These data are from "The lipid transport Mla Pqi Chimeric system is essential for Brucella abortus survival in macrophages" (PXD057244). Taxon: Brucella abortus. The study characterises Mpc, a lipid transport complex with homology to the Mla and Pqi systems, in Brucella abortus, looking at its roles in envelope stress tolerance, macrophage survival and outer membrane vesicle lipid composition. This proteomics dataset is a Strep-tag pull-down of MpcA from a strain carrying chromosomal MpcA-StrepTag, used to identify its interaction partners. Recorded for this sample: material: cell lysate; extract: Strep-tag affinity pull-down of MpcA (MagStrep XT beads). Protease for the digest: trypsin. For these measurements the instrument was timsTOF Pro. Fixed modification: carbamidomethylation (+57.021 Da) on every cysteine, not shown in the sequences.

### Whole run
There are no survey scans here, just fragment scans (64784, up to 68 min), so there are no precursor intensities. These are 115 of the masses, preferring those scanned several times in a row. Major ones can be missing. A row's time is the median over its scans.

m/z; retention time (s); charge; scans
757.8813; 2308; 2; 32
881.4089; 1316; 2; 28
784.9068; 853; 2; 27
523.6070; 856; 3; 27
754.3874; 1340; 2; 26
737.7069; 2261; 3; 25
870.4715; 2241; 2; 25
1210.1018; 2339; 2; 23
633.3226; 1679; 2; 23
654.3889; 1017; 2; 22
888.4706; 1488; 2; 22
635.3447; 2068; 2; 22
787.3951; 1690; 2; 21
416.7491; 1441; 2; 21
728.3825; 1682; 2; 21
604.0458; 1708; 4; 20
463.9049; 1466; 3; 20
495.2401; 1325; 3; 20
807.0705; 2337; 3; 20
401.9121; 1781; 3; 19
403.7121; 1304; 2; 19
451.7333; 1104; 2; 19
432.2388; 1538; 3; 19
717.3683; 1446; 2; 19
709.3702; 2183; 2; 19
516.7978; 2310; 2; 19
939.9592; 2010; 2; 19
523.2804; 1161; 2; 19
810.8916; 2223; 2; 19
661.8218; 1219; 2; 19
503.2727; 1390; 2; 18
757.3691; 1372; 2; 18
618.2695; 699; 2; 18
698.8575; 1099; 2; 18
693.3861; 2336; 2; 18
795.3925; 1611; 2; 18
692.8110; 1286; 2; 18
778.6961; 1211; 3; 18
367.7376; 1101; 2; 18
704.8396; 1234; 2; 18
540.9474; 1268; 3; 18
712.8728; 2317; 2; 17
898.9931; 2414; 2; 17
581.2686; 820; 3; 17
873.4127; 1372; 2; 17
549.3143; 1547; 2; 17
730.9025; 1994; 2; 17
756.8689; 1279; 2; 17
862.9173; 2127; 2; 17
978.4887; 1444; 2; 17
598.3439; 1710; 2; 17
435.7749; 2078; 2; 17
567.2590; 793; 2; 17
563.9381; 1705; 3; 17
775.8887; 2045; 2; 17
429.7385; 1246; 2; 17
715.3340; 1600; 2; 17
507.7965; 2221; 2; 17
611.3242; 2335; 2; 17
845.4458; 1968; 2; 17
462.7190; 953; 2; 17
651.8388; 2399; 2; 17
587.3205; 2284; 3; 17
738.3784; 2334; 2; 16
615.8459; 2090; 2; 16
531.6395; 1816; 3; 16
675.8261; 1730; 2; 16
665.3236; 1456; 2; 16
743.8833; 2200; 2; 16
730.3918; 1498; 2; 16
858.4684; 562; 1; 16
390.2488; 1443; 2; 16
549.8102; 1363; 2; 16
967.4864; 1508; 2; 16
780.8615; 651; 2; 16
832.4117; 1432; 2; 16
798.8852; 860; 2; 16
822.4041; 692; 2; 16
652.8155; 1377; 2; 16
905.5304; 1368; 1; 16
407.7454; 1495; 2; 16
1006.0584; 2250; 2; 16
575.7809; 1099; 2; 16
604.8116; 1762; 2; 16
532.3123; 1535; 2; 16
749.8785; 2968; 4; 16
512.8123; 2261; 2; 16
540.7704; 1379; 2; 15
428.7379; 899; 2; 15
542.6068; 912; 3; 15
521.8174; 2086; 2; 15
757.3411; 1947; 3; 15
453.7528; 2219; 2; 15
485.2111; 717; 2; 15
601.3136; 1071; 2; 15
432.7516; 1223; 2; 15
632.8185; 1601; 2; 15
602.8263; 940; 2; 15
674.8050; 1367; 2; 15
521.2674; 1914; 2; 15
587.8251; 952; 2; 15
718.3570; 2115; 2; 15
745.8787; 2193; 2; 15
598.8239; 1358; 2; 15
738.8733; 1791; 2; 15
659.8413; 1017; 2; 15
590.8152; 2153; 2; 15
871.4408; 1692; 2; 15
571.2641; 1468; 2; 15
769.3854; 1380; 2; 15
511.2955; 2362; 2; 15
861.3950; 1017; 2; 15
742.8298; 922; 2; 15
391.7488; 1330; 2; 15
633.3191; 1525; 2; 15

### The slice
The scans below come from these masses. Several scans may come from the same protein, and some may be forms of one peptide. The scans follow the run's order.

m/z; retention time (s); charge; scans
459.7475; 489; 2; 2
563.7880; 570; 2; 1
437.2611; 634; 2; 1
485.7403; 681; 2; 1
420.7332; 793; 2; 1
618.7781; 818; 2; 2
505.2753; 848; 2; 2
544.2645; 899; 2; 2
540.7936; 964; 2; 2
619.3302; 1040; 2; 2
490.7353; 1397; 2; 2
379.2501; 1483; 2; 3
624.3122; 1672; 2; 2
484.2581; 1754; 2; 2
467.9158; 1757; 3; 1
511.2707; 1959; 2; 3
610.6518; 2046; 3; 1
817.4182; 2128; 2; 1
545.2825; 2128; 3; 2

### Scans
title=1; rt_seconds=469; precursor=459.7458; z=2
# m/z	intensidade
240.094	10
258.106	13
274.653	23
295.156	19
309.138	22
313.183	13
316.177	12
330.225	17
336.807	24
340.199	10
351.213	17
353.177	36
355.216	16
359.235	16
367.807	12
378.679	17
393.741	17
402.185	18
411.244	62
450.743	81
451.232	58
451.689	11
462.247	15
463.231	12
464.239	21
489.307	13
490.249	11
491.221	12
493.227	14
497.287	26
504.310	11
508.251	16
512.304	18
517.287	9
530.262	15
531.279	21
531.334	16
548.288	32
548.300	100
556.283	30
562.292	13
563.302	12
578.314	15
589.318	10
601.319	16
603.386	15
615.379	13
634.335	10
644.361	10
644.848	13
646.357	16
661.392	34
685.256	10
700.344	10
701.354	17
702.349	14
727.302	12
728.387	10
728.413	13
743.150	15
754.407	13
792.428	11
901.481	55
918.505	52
Explained peaks: y4 = 548.300, prec-H2O 2+ = 450.743, y3 = 411.244, prec-NH3 2+ = 451.232, b3-H2O = 353.177, y5 = 661.392, y4 2+ = 274.653, y4-NH3 = 531.279, y2-NH3 = 295.156, b4 = 508.251, b2 = 258.106, b4-NH3 = 491.221, b4-H2O = 490.249, b5-H2O = 589.318, b2-H2O = 240.094, y5-NH3 = 644.361
Proposed peptide: QEIHVHR, 75%; else none of these, 25%

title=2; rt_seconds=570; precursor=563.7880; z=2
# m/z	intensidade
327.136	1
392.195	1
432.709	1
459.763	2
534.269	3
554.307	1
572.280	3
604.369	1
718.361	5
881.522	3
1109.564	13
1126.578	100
Explained peaks: prec = 1126.578, b6 = 718.361, y4 = 572.280, b7-NH3 2+ = 432.709, y3-NH3 = 392.195
Proposed peptide: RAQAQYYAR, 90%

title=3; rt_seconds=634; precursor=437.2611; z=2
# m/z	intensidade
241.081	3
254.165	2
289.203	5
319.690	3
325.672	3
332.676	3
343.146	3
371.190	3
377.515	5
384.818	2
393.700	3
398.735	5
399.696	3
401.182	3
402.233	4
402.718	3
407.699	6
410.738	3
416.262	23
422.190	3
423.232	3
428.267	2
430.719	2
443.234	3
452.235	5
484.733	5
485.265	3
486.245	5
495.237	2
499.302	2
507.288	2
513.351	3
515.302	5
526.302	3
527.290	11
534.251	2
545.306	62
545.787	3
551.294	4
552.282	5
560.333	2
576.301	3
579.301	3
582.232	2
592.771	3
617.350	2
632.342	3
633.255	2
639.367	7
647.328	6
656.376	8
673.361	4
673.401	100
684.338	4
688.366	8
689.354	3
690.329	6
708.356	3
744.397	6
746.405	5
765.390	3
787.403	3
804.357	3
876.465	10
Explained peaks: y5 = 673.401, y4 = 545.306, y3 = 416.262, y4-H2O = 527.290, y5-NH3 = 656.376, int. EQL = 371.190
Proposed peptide: SIKEQLR, 80%; else none of these, 20%

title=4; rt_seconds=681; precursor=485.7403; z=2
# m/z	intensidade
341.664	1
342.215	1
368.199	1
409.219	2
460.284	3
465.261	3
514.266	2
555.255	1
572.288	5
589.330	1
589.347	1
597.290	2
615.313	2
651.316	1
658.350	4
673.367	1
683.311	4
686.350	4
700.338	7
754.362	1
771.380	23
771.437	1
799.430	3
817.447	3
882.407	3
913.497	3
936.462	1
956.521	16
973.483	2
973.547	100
Explained peaks: y6 = 771.380, y5 = 700.338, y4 = 572.288, y5-NH3 = 683.311, y7-NH3 = 882.407, y3 = 409.219, y4-NH3 = 555.255, y6-NH3 = 754.362
Proposed peptide: AQAQYYAR, 99%

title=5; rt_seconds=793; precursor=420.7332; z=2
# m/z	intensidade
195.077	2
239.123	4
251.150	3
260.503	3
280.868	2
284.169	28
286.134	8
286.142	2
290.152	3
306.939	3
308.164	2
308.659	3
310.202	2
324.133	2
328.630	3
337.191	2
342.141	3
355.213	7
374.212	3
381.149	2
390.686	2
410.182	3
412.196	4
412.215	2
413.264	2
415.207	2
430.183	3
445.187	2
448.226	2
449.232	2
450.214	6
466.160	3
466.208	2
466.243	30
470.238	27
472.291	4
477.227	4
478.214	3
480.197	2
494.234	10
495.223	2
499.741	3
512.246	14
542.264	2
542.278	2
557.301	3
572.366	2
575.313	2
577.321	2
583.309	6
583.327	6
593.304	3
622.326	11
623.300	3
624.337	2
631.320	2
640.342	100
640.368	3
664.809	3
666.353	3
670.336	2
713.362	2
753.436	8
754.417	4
Explained peaks: y6 = 640.342, y2 = 284.169, y4 = 470.238, y6-H2O = 622.326, y7 = 753.436, y3 = 355.213, y5 = 583.327, b6 = 557.301, int. GLD = 286.142, prec-NH3 2+ = 412.215, int. DAH = 324.133
Proposed peptide: SLGLDAHK, 99%

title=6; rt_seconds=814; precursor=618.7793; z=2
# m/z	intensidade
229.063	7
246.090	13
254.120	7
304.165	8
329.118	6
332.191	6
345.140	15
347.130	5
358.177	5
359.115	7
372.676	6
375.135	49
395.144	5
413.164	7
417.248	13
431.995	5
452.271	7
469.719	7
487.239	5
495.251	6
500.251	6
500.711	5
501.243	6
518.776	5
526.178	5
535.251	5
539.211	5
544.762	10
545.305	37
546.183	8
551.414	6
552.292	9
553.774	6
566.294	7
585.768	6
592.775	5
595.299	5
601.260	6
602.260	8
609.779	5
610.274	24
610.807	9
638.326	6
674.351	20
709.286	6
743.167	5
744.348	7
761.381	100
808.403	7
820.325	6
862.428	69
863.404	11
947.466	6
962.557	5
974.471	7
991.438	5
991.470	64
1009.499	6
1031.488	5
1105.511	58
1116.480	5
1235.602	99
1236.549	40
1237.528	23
Explained peaks: y6 = 761.381, y7 = 862.428, y8 = 991.470, y9 = 1105.511, b3 = 375.135, prec = 1236.549, y4 = 545.305, prec-NH3 2+ = 610.274, y5 = 674.351, int. NET = 345.140, y3 = 417.248, b2 = 246.090, y2 = 304.165, b5-NH3 = 546.183, b2-NH3 = 229.063, y6-NH3 = 744.348, y6-NH3 2+ = 372.676, b7 = 820.325, y8-H2O 2+ = 487.239, prec-H2O 2+ = 609.779
Proposed peptide: MNETSEQLER, 99%

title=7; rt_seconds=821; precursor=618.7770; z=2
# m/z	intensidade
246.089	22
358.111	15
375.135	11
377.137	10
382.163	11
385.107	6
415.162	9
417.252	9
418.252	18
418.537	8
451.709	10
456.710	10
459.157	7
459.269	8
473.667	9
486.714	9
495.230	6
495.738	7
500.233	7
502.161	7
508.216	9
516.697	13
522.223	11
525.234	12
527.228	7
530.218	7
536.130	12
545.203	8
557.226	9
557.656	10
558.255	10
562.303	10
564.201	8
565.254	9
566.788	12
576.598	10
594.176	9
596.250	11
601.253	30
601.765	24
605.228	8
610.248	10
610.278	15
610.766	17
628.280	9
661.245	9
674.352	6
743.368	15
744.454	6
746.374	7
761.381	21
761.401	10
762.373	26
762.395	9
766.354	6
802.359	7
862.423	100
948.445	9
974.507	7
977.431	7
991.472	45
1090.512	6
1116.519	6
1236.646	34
The same precursor as scan 6 and at about the same time. Shared peaks include scan 6's b2, b3, y3, y5, y6, y7 and y8.
Explained peaks: y7 = 862.423, y8 = 991.472, b2 = 246.089, y6 = 761.381, b3-NH3 = 358.111, y6-H2O = 743.368, prec-NH3 2+ = 610.278, b3 = 375.135, y3 = 417.252, b5-H2O = 545.203, b4-NH3 = 459.157, y5 = 674.352
Proposed peptide: MNETSEQLER, 99%

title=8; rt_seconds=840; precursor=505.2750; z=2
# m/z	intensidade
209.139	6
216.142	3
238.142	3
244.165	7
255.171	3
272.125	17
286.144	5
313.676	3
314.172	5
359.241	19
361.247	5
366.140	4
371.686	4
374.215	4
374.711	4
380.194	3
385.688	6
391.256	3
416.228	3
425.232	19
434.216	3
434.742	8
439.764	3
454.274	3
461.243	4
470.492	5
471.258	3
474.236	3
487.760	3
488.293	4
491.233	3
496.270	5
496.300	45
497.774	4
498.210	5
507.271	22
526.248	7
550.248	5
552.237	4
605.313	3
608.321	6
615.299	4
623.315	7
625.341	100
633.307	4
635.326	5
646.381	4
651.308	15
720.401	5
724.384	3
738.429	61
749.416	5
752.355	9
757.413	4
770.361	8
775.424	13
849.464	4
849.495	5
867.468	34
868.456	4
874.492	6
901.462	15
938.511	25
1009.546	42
Explained peaks: y5 = 625.341, y6 = 738.429, y4 = 496.300, prec = 1009.546, y7 = 867.468, y8 = 938.511, y7-H2O 2+ = 425.232, y3 = 359.241, b3 = 272.125, b6 = 651.308, a6 = 623.315, y5-NH3 = 608.321, prec-H2O 2+ = 496.270, int. AEI = 314.172, y7-H2O = 849.464, y8-NH3 2+ = 461.243, b6-H2O = 633.307, int. IEH = 380.194
Proposed peptide: AAEIEHAIR, 99%

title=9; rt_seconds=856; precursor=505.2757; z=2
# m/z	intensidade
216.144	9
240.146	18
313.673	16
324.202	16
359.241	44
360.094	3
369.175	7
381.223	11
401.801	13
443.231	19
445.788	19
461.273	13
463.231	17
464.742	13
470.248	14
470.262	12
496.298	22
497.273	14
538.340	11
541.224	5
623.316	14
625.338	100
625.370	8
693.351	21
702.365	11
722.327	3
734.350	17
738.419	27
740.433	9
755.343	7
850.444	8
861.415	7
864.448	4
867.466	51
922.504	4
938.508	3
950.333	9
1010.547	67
The same precursor as scan 8 and at about the same time. Shared peaks include that scan's y3, y4, y5, y6, y7 and y8.
Explained peaks: y5 = 625.338, y7 = 867.466, y3 = 359.241, y6 = 738.419, y4 = 496.298, y7-NH3 = 850.444, y8 = 938.508
Proposed peptide: AAEIEHAIR, 99%

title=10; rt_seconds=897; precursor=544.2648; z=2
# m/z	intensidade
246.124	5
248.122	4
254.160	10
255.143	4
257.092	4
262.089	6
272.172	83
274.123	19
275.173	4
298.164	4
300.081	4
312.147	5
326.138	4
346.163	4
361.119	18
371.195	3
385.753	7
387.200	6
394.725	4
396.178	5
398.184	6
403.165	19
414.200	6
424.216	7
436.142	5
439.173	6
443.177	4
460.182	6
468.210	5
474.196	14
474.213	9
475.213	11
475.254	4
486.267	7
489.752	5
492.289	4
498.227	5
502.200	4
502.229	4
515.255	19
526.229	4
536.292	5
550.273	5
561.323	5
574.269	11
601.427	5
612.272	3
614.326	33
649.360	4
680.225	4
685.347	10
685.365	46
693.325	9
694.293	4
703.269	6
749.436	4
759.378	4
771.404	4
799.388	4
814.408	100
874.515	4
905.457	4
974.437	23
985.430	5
Explained peaks: y7 = 814.408, y2 = 272.172, y6 = 685.365, y5 = 614.326, y8 = 974.437, b2 = 274.123, y4 = 515.255, b3 = 403.165, int. CEA = 361.119, b4 = 474.196, y2-H2O = 254.160, y3 = 387.200, int. AVQD = 414.200, y4-NH3 = 498.227, a2 = 246.124, y2-NH3 = 255.143
Proposed peptide: LCEAVQDPR, 99%

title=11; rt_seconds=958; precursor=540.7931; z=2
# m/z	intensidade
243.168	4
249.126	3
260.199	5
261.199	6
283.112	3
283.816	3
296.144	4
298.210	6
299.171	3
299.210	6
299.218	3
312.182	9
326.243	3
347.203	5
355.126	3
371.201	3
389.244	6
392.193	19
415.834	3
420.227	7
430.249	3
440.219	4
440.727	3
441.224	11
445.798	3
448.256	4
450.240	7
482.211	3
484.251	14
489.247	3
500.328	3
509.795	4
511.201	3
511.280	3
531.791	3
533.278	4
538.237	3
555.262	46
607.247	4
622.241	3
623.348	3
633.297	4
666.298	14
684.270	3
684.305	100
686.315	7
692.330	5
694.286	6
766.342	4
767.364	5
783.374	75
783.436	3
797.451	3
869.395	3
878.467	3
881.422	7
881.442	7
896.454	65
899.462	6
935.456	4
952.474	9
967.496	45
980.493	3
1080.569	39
Explained peaks: y5 = 684.305, y6 = 783.374, y7 = 896.454, y4 = 555.262, y8 = 967.496, y6 2+ = 392.193, y8 2+ = 484.251, y5-H2O = 666.298, y3 = 441.224, y2 = 312.182, b3 = 298.210, y6-NH3 = 766.342, y7-NH3 2+ = 440.219, prec-H2O 2+ = 531.791, b6-NH3 = 623.348, y4-NH3 = 538.237
Proposed peptide: IALVENEHR, 99%

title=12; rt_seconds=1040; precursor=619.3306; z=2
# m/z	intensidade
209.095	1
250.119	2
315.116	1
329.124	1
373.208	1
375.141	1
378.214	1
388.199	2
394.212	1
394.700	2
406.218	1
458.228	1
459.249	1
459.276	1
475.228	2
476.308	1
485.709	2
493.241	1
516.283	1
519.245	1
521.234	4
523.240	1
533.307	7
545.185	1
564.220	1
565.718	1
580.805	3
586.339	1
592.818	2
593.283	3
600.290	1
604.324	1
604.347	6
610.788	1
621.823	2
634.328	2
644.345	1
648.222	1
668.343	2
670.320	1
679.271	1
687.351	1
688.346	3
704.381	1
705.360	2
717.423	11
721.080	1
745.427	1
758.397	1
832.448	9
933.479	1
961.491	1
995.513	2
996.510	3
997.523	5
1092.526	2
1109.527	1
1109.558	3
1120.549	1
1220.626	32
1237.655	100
Explained peaks: prec = 1237.655, y6 = 717.423, y4 = 533.307, b5 = 521.234, b7-NH3 = 688.346, b6 = 634.328, b7 = 705.360, b8-H2O = 758.397, a5 = 493.241, y4-NH3 = 516.283, y5 = 604.324, b7-H2O = 687.351
Proposed peptide: TQYGALAARMR, 90%

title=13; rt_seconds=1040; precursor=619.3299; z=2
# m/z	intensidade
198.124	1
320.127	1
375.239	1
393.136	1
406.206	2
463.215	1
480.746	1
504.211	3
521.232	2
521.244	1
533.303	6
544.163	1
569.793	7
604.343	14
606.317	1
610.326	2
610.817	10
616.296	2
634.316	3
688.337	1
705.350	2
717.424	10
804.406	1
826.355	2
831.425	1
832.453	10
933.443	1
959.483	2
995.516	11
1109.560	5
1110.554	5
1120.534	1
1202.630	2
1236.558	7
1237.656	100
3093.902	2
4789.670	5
Same precursor as scan 12 and at about the same time. Recurring here: that scan's b5, b6, b7, y4 and y6.
Explained peaks: prec = 1237.656, y5 = 604.343, y6 = 717.424, prec-NH3 2+ = 610.817, y4 = 533.303, b5-NH3 = 504.211, b6 = 634.316, b5 = 521.232, prec-H2O 2+ = 610.326, b7 = 705.350, b7-NH3 = 688.337
Proposed peptide: TQYGALAARMR, 90%

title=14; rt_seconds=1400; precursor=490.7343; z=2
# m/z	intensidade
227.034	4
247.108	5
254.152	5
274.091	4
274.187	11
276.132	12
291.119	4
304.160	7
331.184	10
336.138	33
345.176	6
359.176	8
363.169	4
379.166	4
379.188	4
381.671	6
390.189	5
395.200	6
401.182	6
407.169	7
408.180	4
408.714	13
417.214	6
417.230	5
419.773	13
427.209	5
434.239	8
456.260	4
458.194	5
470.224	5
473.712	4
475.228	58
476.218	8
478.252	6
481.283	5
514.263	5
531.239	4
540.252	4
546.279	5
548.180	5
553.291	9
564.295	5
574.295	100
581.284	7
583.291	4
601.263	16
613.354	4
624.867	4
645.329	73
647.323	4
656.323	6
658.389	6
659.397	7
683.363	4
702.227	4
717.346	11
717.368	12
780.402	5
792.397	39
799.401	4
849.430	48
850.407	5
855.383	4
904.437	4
Explained peaks: y5 = 574.295, y6 = 645.329, y4 = 475.228, y8 = 849.430, y7 = 792.397, b3 = 336.138, int. GFA = 276.132, b4 = 407.169, y2 = 304.160, y3-NH3 = 401.182, y4-NH3 = 458.194
Proposed peptide: MGFAVGNER, 99%

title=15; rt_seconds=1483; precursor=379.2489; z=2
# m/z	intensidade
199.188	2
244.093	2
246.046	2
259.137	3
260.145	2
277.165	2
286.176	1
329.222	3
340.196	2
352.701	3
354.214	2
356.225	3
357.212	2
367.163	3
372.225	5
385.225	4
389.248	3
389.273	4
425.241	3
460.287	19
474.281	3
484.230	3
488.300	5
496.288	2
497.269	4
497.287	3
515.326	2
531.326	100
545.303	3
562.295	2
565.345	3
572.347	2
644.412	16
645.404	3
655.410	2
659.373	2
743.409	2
Explained peaks: y5 = 531.326, y4 = 460.287, y6 = 644.412, y3-NH3 = 372.225, y2-NH3 = 259.137, y3 = 389.248, int. AALT = 357.212, int. ALT = 286.176
Proposed peptide: LIAALTR, 98%

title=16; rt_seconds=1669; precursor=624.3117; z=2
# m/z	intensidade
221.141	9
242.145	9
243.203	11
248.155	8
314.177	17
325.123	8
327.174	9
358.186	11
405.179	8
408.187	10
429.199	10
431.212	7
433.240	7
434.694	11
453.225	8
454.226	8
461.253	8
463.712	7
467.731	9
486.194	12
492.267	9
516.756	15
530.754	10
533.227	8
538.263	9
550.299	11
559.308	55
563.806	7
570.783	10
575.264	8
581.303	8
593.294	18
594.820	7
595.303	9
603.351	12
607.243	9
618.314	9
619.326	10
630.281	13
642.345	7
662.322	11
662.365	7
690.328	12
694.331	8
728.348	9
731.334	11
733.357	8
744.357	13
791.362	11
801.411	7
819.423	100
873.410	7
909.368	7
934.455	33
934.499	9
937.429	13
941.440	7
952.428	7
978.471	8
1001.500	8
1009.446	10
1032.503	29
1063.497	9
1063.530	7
Explained peaks: y7 = 819.423, y5 = 559.308, y8 = 934.455, b3 = 314.177, b4 = 429.199, y8 2+ = 467.731, y9 = 1063.497, b8 = 873.410, y7-H2O = 801.411
Proposed peptide: ALEDPYPSDLK, 99%

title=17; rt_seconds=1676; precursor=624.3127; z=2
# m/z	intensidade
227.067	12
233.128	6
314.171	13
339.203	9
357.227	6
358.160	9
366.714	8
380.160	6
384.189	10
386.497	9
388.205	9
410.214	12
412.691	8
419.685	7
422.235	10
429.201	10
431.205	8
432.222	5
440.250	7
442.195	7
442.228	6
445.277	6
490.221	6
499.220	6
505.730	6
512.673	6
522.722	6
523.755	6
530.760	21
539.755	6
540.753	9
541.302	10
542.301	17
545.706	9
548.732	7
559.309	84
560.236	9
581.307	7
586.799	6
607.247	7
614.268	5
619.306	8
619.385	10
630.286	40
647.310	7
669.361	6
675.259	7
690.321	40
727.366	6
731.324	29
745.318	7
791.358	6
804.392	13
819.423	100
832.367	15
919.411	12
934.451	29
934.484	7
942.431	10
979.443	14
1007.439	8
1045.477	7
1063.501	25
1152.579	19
The same precursor as scan 16 and at about the same time. The peaks in common include that scan's b3, b4, y5, y7, y8 and y9.
Explained peaks: y7 = 819.423, y5 = 559.309, y8 = 934.451, y9 = 1063.501, b3 = 314.171, y7 2+ = 410.214, b4 = 429.201, y5-H2O = 541.302, int. PYPSD = 560.236, int. LED = 358.160, y9-H2O = 1045.477
Proposed peptide: ALEDPYPSDLK, 90%

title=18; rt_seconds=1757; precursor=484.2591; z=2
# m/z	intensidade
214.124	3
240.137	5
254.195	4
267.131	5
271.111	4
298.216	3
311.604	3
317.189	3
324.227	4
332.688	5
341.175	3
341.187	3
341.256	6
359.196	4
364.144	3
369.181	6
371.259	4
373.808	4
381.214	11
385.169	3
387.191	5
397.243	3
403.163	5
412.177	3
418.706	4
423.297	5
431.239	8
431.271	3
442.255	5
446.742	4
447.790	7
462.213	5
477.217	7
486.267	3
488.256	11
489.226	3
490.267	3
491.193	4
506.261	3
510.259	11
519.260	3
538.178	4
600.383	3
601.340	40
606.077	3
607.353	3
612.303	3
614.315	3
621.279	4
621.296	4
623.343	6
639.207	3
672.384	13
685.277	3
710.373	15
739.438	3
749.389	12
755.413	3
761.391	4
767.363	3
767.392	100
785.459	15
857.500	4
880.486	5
Explained peaks: y7 = 767.392, y6 = 710.373, y7-H2O = 749.389, y4 = 510.259, y3 = 381.214, y5 = 623.343, int. GSLE = 387.191, b3-H2O = 240.137, y8 = 880.486
Proposed peptide: SLGSLEFSK, 99%

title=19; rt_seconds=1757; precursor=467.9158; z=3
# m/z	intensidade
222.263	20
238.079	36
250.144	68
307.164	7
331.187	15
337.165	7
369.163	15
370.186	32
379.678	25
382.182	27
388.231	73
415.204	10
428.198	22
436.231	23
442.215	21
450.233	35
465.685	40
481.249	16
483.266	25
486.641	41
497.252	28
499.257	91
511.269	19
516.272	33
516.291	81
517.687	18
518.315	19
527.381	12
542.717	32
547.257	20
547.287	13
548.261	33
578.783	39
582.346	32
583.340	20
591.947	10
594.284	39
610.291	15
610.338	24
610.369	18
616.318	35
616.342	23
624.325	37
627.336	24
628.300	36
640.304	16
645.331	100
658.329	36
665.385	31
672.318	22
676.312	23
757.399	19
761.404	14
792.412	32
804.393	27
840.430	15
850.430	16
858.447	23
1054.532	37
Explained peaks: y5 = 645.331, y4-NH3 = 499.257, y4 = 516.291, y3 = 388.231, y8 = 1054.532, y5-NH3 = 628.300, y6 = 792.412, int. PHYV = 497.252, b5 = 610.338, b4 = 511.269, b6 = 757.399
Proposed peptide: LPHYVFEQVNR, 99%

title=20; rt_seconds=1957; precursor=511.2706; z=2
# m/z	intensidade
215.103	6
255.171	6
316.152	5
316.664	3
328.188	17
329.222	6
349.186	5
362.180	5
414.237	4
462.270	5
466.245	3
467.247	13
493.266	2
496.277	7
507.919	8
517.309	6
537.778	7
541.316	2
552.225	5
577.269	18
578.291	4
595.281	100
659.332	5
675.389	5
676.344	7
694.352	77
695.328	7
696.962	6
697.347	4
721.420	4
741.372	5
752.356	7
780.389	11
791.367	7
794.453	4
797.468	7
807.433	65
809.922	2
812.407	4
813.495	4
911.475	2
Explained peaks: y5 = 595.281, y6 = 694.352, y7 = 807.433, y5-H2O = 577.269, b3 = 328.188, y6-H2O = 676.344, b2 = 215.103, int. VES = 316.152, y3-NH3 = 362.180, y4 = 466.245
Proposed peptide: DVLVESFGR, 99%

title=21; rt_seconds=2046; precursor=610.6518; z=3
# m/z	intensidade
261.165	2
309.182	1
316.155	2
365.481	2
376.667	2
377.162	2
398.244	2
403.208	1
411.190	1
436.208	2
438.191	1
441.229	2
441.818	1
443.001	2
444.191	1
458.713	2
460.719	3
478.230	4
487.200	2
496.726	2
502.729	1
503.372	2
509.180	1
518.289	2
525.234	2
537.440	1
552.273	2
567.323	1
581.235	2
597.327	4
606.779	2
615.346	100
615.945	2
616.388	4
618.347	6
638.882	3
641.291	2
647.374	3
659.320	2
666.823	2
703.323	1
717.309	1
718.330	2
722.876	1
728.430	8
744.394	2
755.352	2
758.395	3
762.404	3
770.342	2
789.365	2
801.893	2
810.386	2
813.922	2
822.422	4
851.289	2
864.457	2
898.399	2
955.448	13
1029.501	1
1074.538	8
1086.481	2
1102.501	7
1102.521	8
Explained peaks: y5 = 615.346, b9 = 955.448, b10 = 1102.521, y6 = 728.430, y14 2+ = 822.422, b9 2+ = 478.230, y13 2+ = 758.395, y4 = 518.289, y12 2+ = 722.876
Proposed peptide: SVQAKPDDNFIPTLER, 90%

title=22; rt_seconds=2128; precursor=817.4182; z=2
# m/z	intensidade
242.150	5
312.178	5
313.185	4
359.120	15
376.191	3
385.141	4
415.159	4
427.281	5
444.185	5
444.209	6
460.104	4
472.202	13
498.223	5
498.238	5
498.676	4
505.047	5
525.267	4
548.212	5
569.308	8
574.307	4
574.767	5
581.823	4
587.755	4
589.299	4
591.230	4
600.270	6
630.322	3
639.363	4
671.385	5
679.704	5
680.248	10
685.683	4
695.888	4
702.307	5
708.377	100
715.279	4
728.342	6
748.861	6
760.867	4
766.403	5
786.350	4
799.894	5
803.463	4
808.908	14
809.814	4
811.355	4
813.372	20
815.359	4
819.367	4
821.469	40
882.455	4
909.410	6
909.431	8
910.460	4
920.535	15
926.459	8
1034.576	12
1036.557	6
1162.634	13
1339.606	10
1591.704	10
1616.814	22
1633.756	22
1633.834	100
Explained peaks: y6 = 708.377, prec = 1633.834, y7 = 821.469, b7 = 813.372, b3 = 359.120, y8 = 920.535, prec-NH3 2+ = 808.908, y10 = 1162.634, b4 = 472.202, y9 = 1034.576, b8 = 926.459, b8-NH3 = 909.431, a4 = 444.209, b5 = 600.270, y4 = 498.238, y2 = 312.178, int. LQ = 242.150, y10 2+ = 581.823, y7-H2O = 803.463
Proposed peptide: DENLQNVIPLEGHR, 99%

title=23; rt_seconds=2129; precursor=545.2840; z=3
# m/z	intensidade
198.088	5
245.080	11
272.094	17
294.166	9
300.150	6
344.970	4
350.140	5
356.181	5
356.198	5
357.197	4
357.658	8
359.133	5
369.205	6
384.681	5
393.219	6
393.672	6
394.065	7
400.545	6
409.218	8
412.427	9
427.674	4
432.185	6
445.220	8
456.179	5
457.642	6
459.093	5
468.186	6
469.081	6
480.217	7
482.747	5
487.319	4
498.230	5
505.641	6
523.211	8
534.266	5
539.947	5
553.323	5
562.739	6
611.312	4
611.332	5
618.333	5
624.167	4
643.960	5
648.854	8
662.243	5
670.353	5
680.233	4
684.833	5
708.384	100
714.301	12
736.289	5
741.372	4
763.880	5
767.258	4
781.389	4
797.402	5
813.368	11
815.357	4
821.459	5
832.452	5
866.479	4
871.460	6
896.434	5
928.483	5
Same neutral mass as scan 22, at another charge and at about the same time. Recurring here: that scan's b7, y6 and y7.
Explained peaks: y6 = 708.384, b6 = 714.301, b7 = 813.368, b2 = 245.080, y3 = 369.205, y7 = 821.459, y5 = 611.332
Proposed peptide: DENLQNVIPLEGHR, 90%

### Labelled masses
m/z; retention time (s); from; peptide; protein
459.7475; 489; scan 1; QEIHVHR (uncertain); hsdR, if the peptide is right
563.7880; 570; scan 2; RAQAQYYAR; Aminotransferase (Q57CM1)
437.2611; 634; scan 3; SIKEQLR (uncertain); hsdR, if the peptide is right
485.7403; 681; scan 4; AQAQYYAR; Aminotransferase (Q57CM1)
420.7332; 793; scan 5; SLGLDAHK; hsdR
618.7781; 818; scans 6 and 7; MNETSEQLER; hsdR
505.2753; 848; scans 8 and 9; AAEIEHAIR; hsdR
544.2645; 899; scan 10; LCEAVQDPR; Aminotransferase (Q57CM1)
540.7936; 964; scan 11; IALVENEHR; Aminotransferase (Q57CM1)
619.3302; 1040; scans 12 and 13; TQYGALAARMR; hsdR
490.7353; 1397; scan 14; MGFAVGNER; Aminotransferase (Q57CM1)
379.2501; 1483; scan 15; LIAALTR; Aminotransferase (Q57CM1)
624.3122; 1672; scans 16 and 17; ALEDPYPSDLK; hsdR
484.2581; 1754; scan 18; SLGSLEFSK; Aminotransferase (Q57CM1)
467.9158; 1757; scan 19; LPHYVFEQVNR; Aminotransferase (Q57CM1)
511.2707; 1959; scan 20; DVLVESFGR; Aminotransferase (Q57CM1)
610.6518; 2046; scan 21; SVQAKPDDNFIPTLER; Aminotransferase (Q57CM1)
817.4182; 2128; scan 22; DENLQNVIPLEGHR; Aminotransferase (Q57CM1)
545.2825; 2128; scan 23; DENLQNVIPLEGHR; Aminotransferase (Q57CM1)

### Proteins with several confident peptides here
- Scans 2, 4, 10, 11, 14, 15, 18, 19, 20, 21, 22 and 23: 11 peptides of Aminotransferase (BruAb1_1276, Q57CM1). These scans cover residues 11-21, 53-61, 76-84, 143-158, 248-263, 303-311, 335-343, 369-377 and 393-406 of its 406 residues.
- Scans 5, 6, 7, 8, 9, 12, 13, 16 and 17: 5 peptides of Type I restriction enzyme endonuclease subunit (hsdR, Q578W6). These scans cover residues 1-10, 417-427, 755-765, 833-841 and 964-971 of its 989 residues. Scans 1 and 3 may belong here too.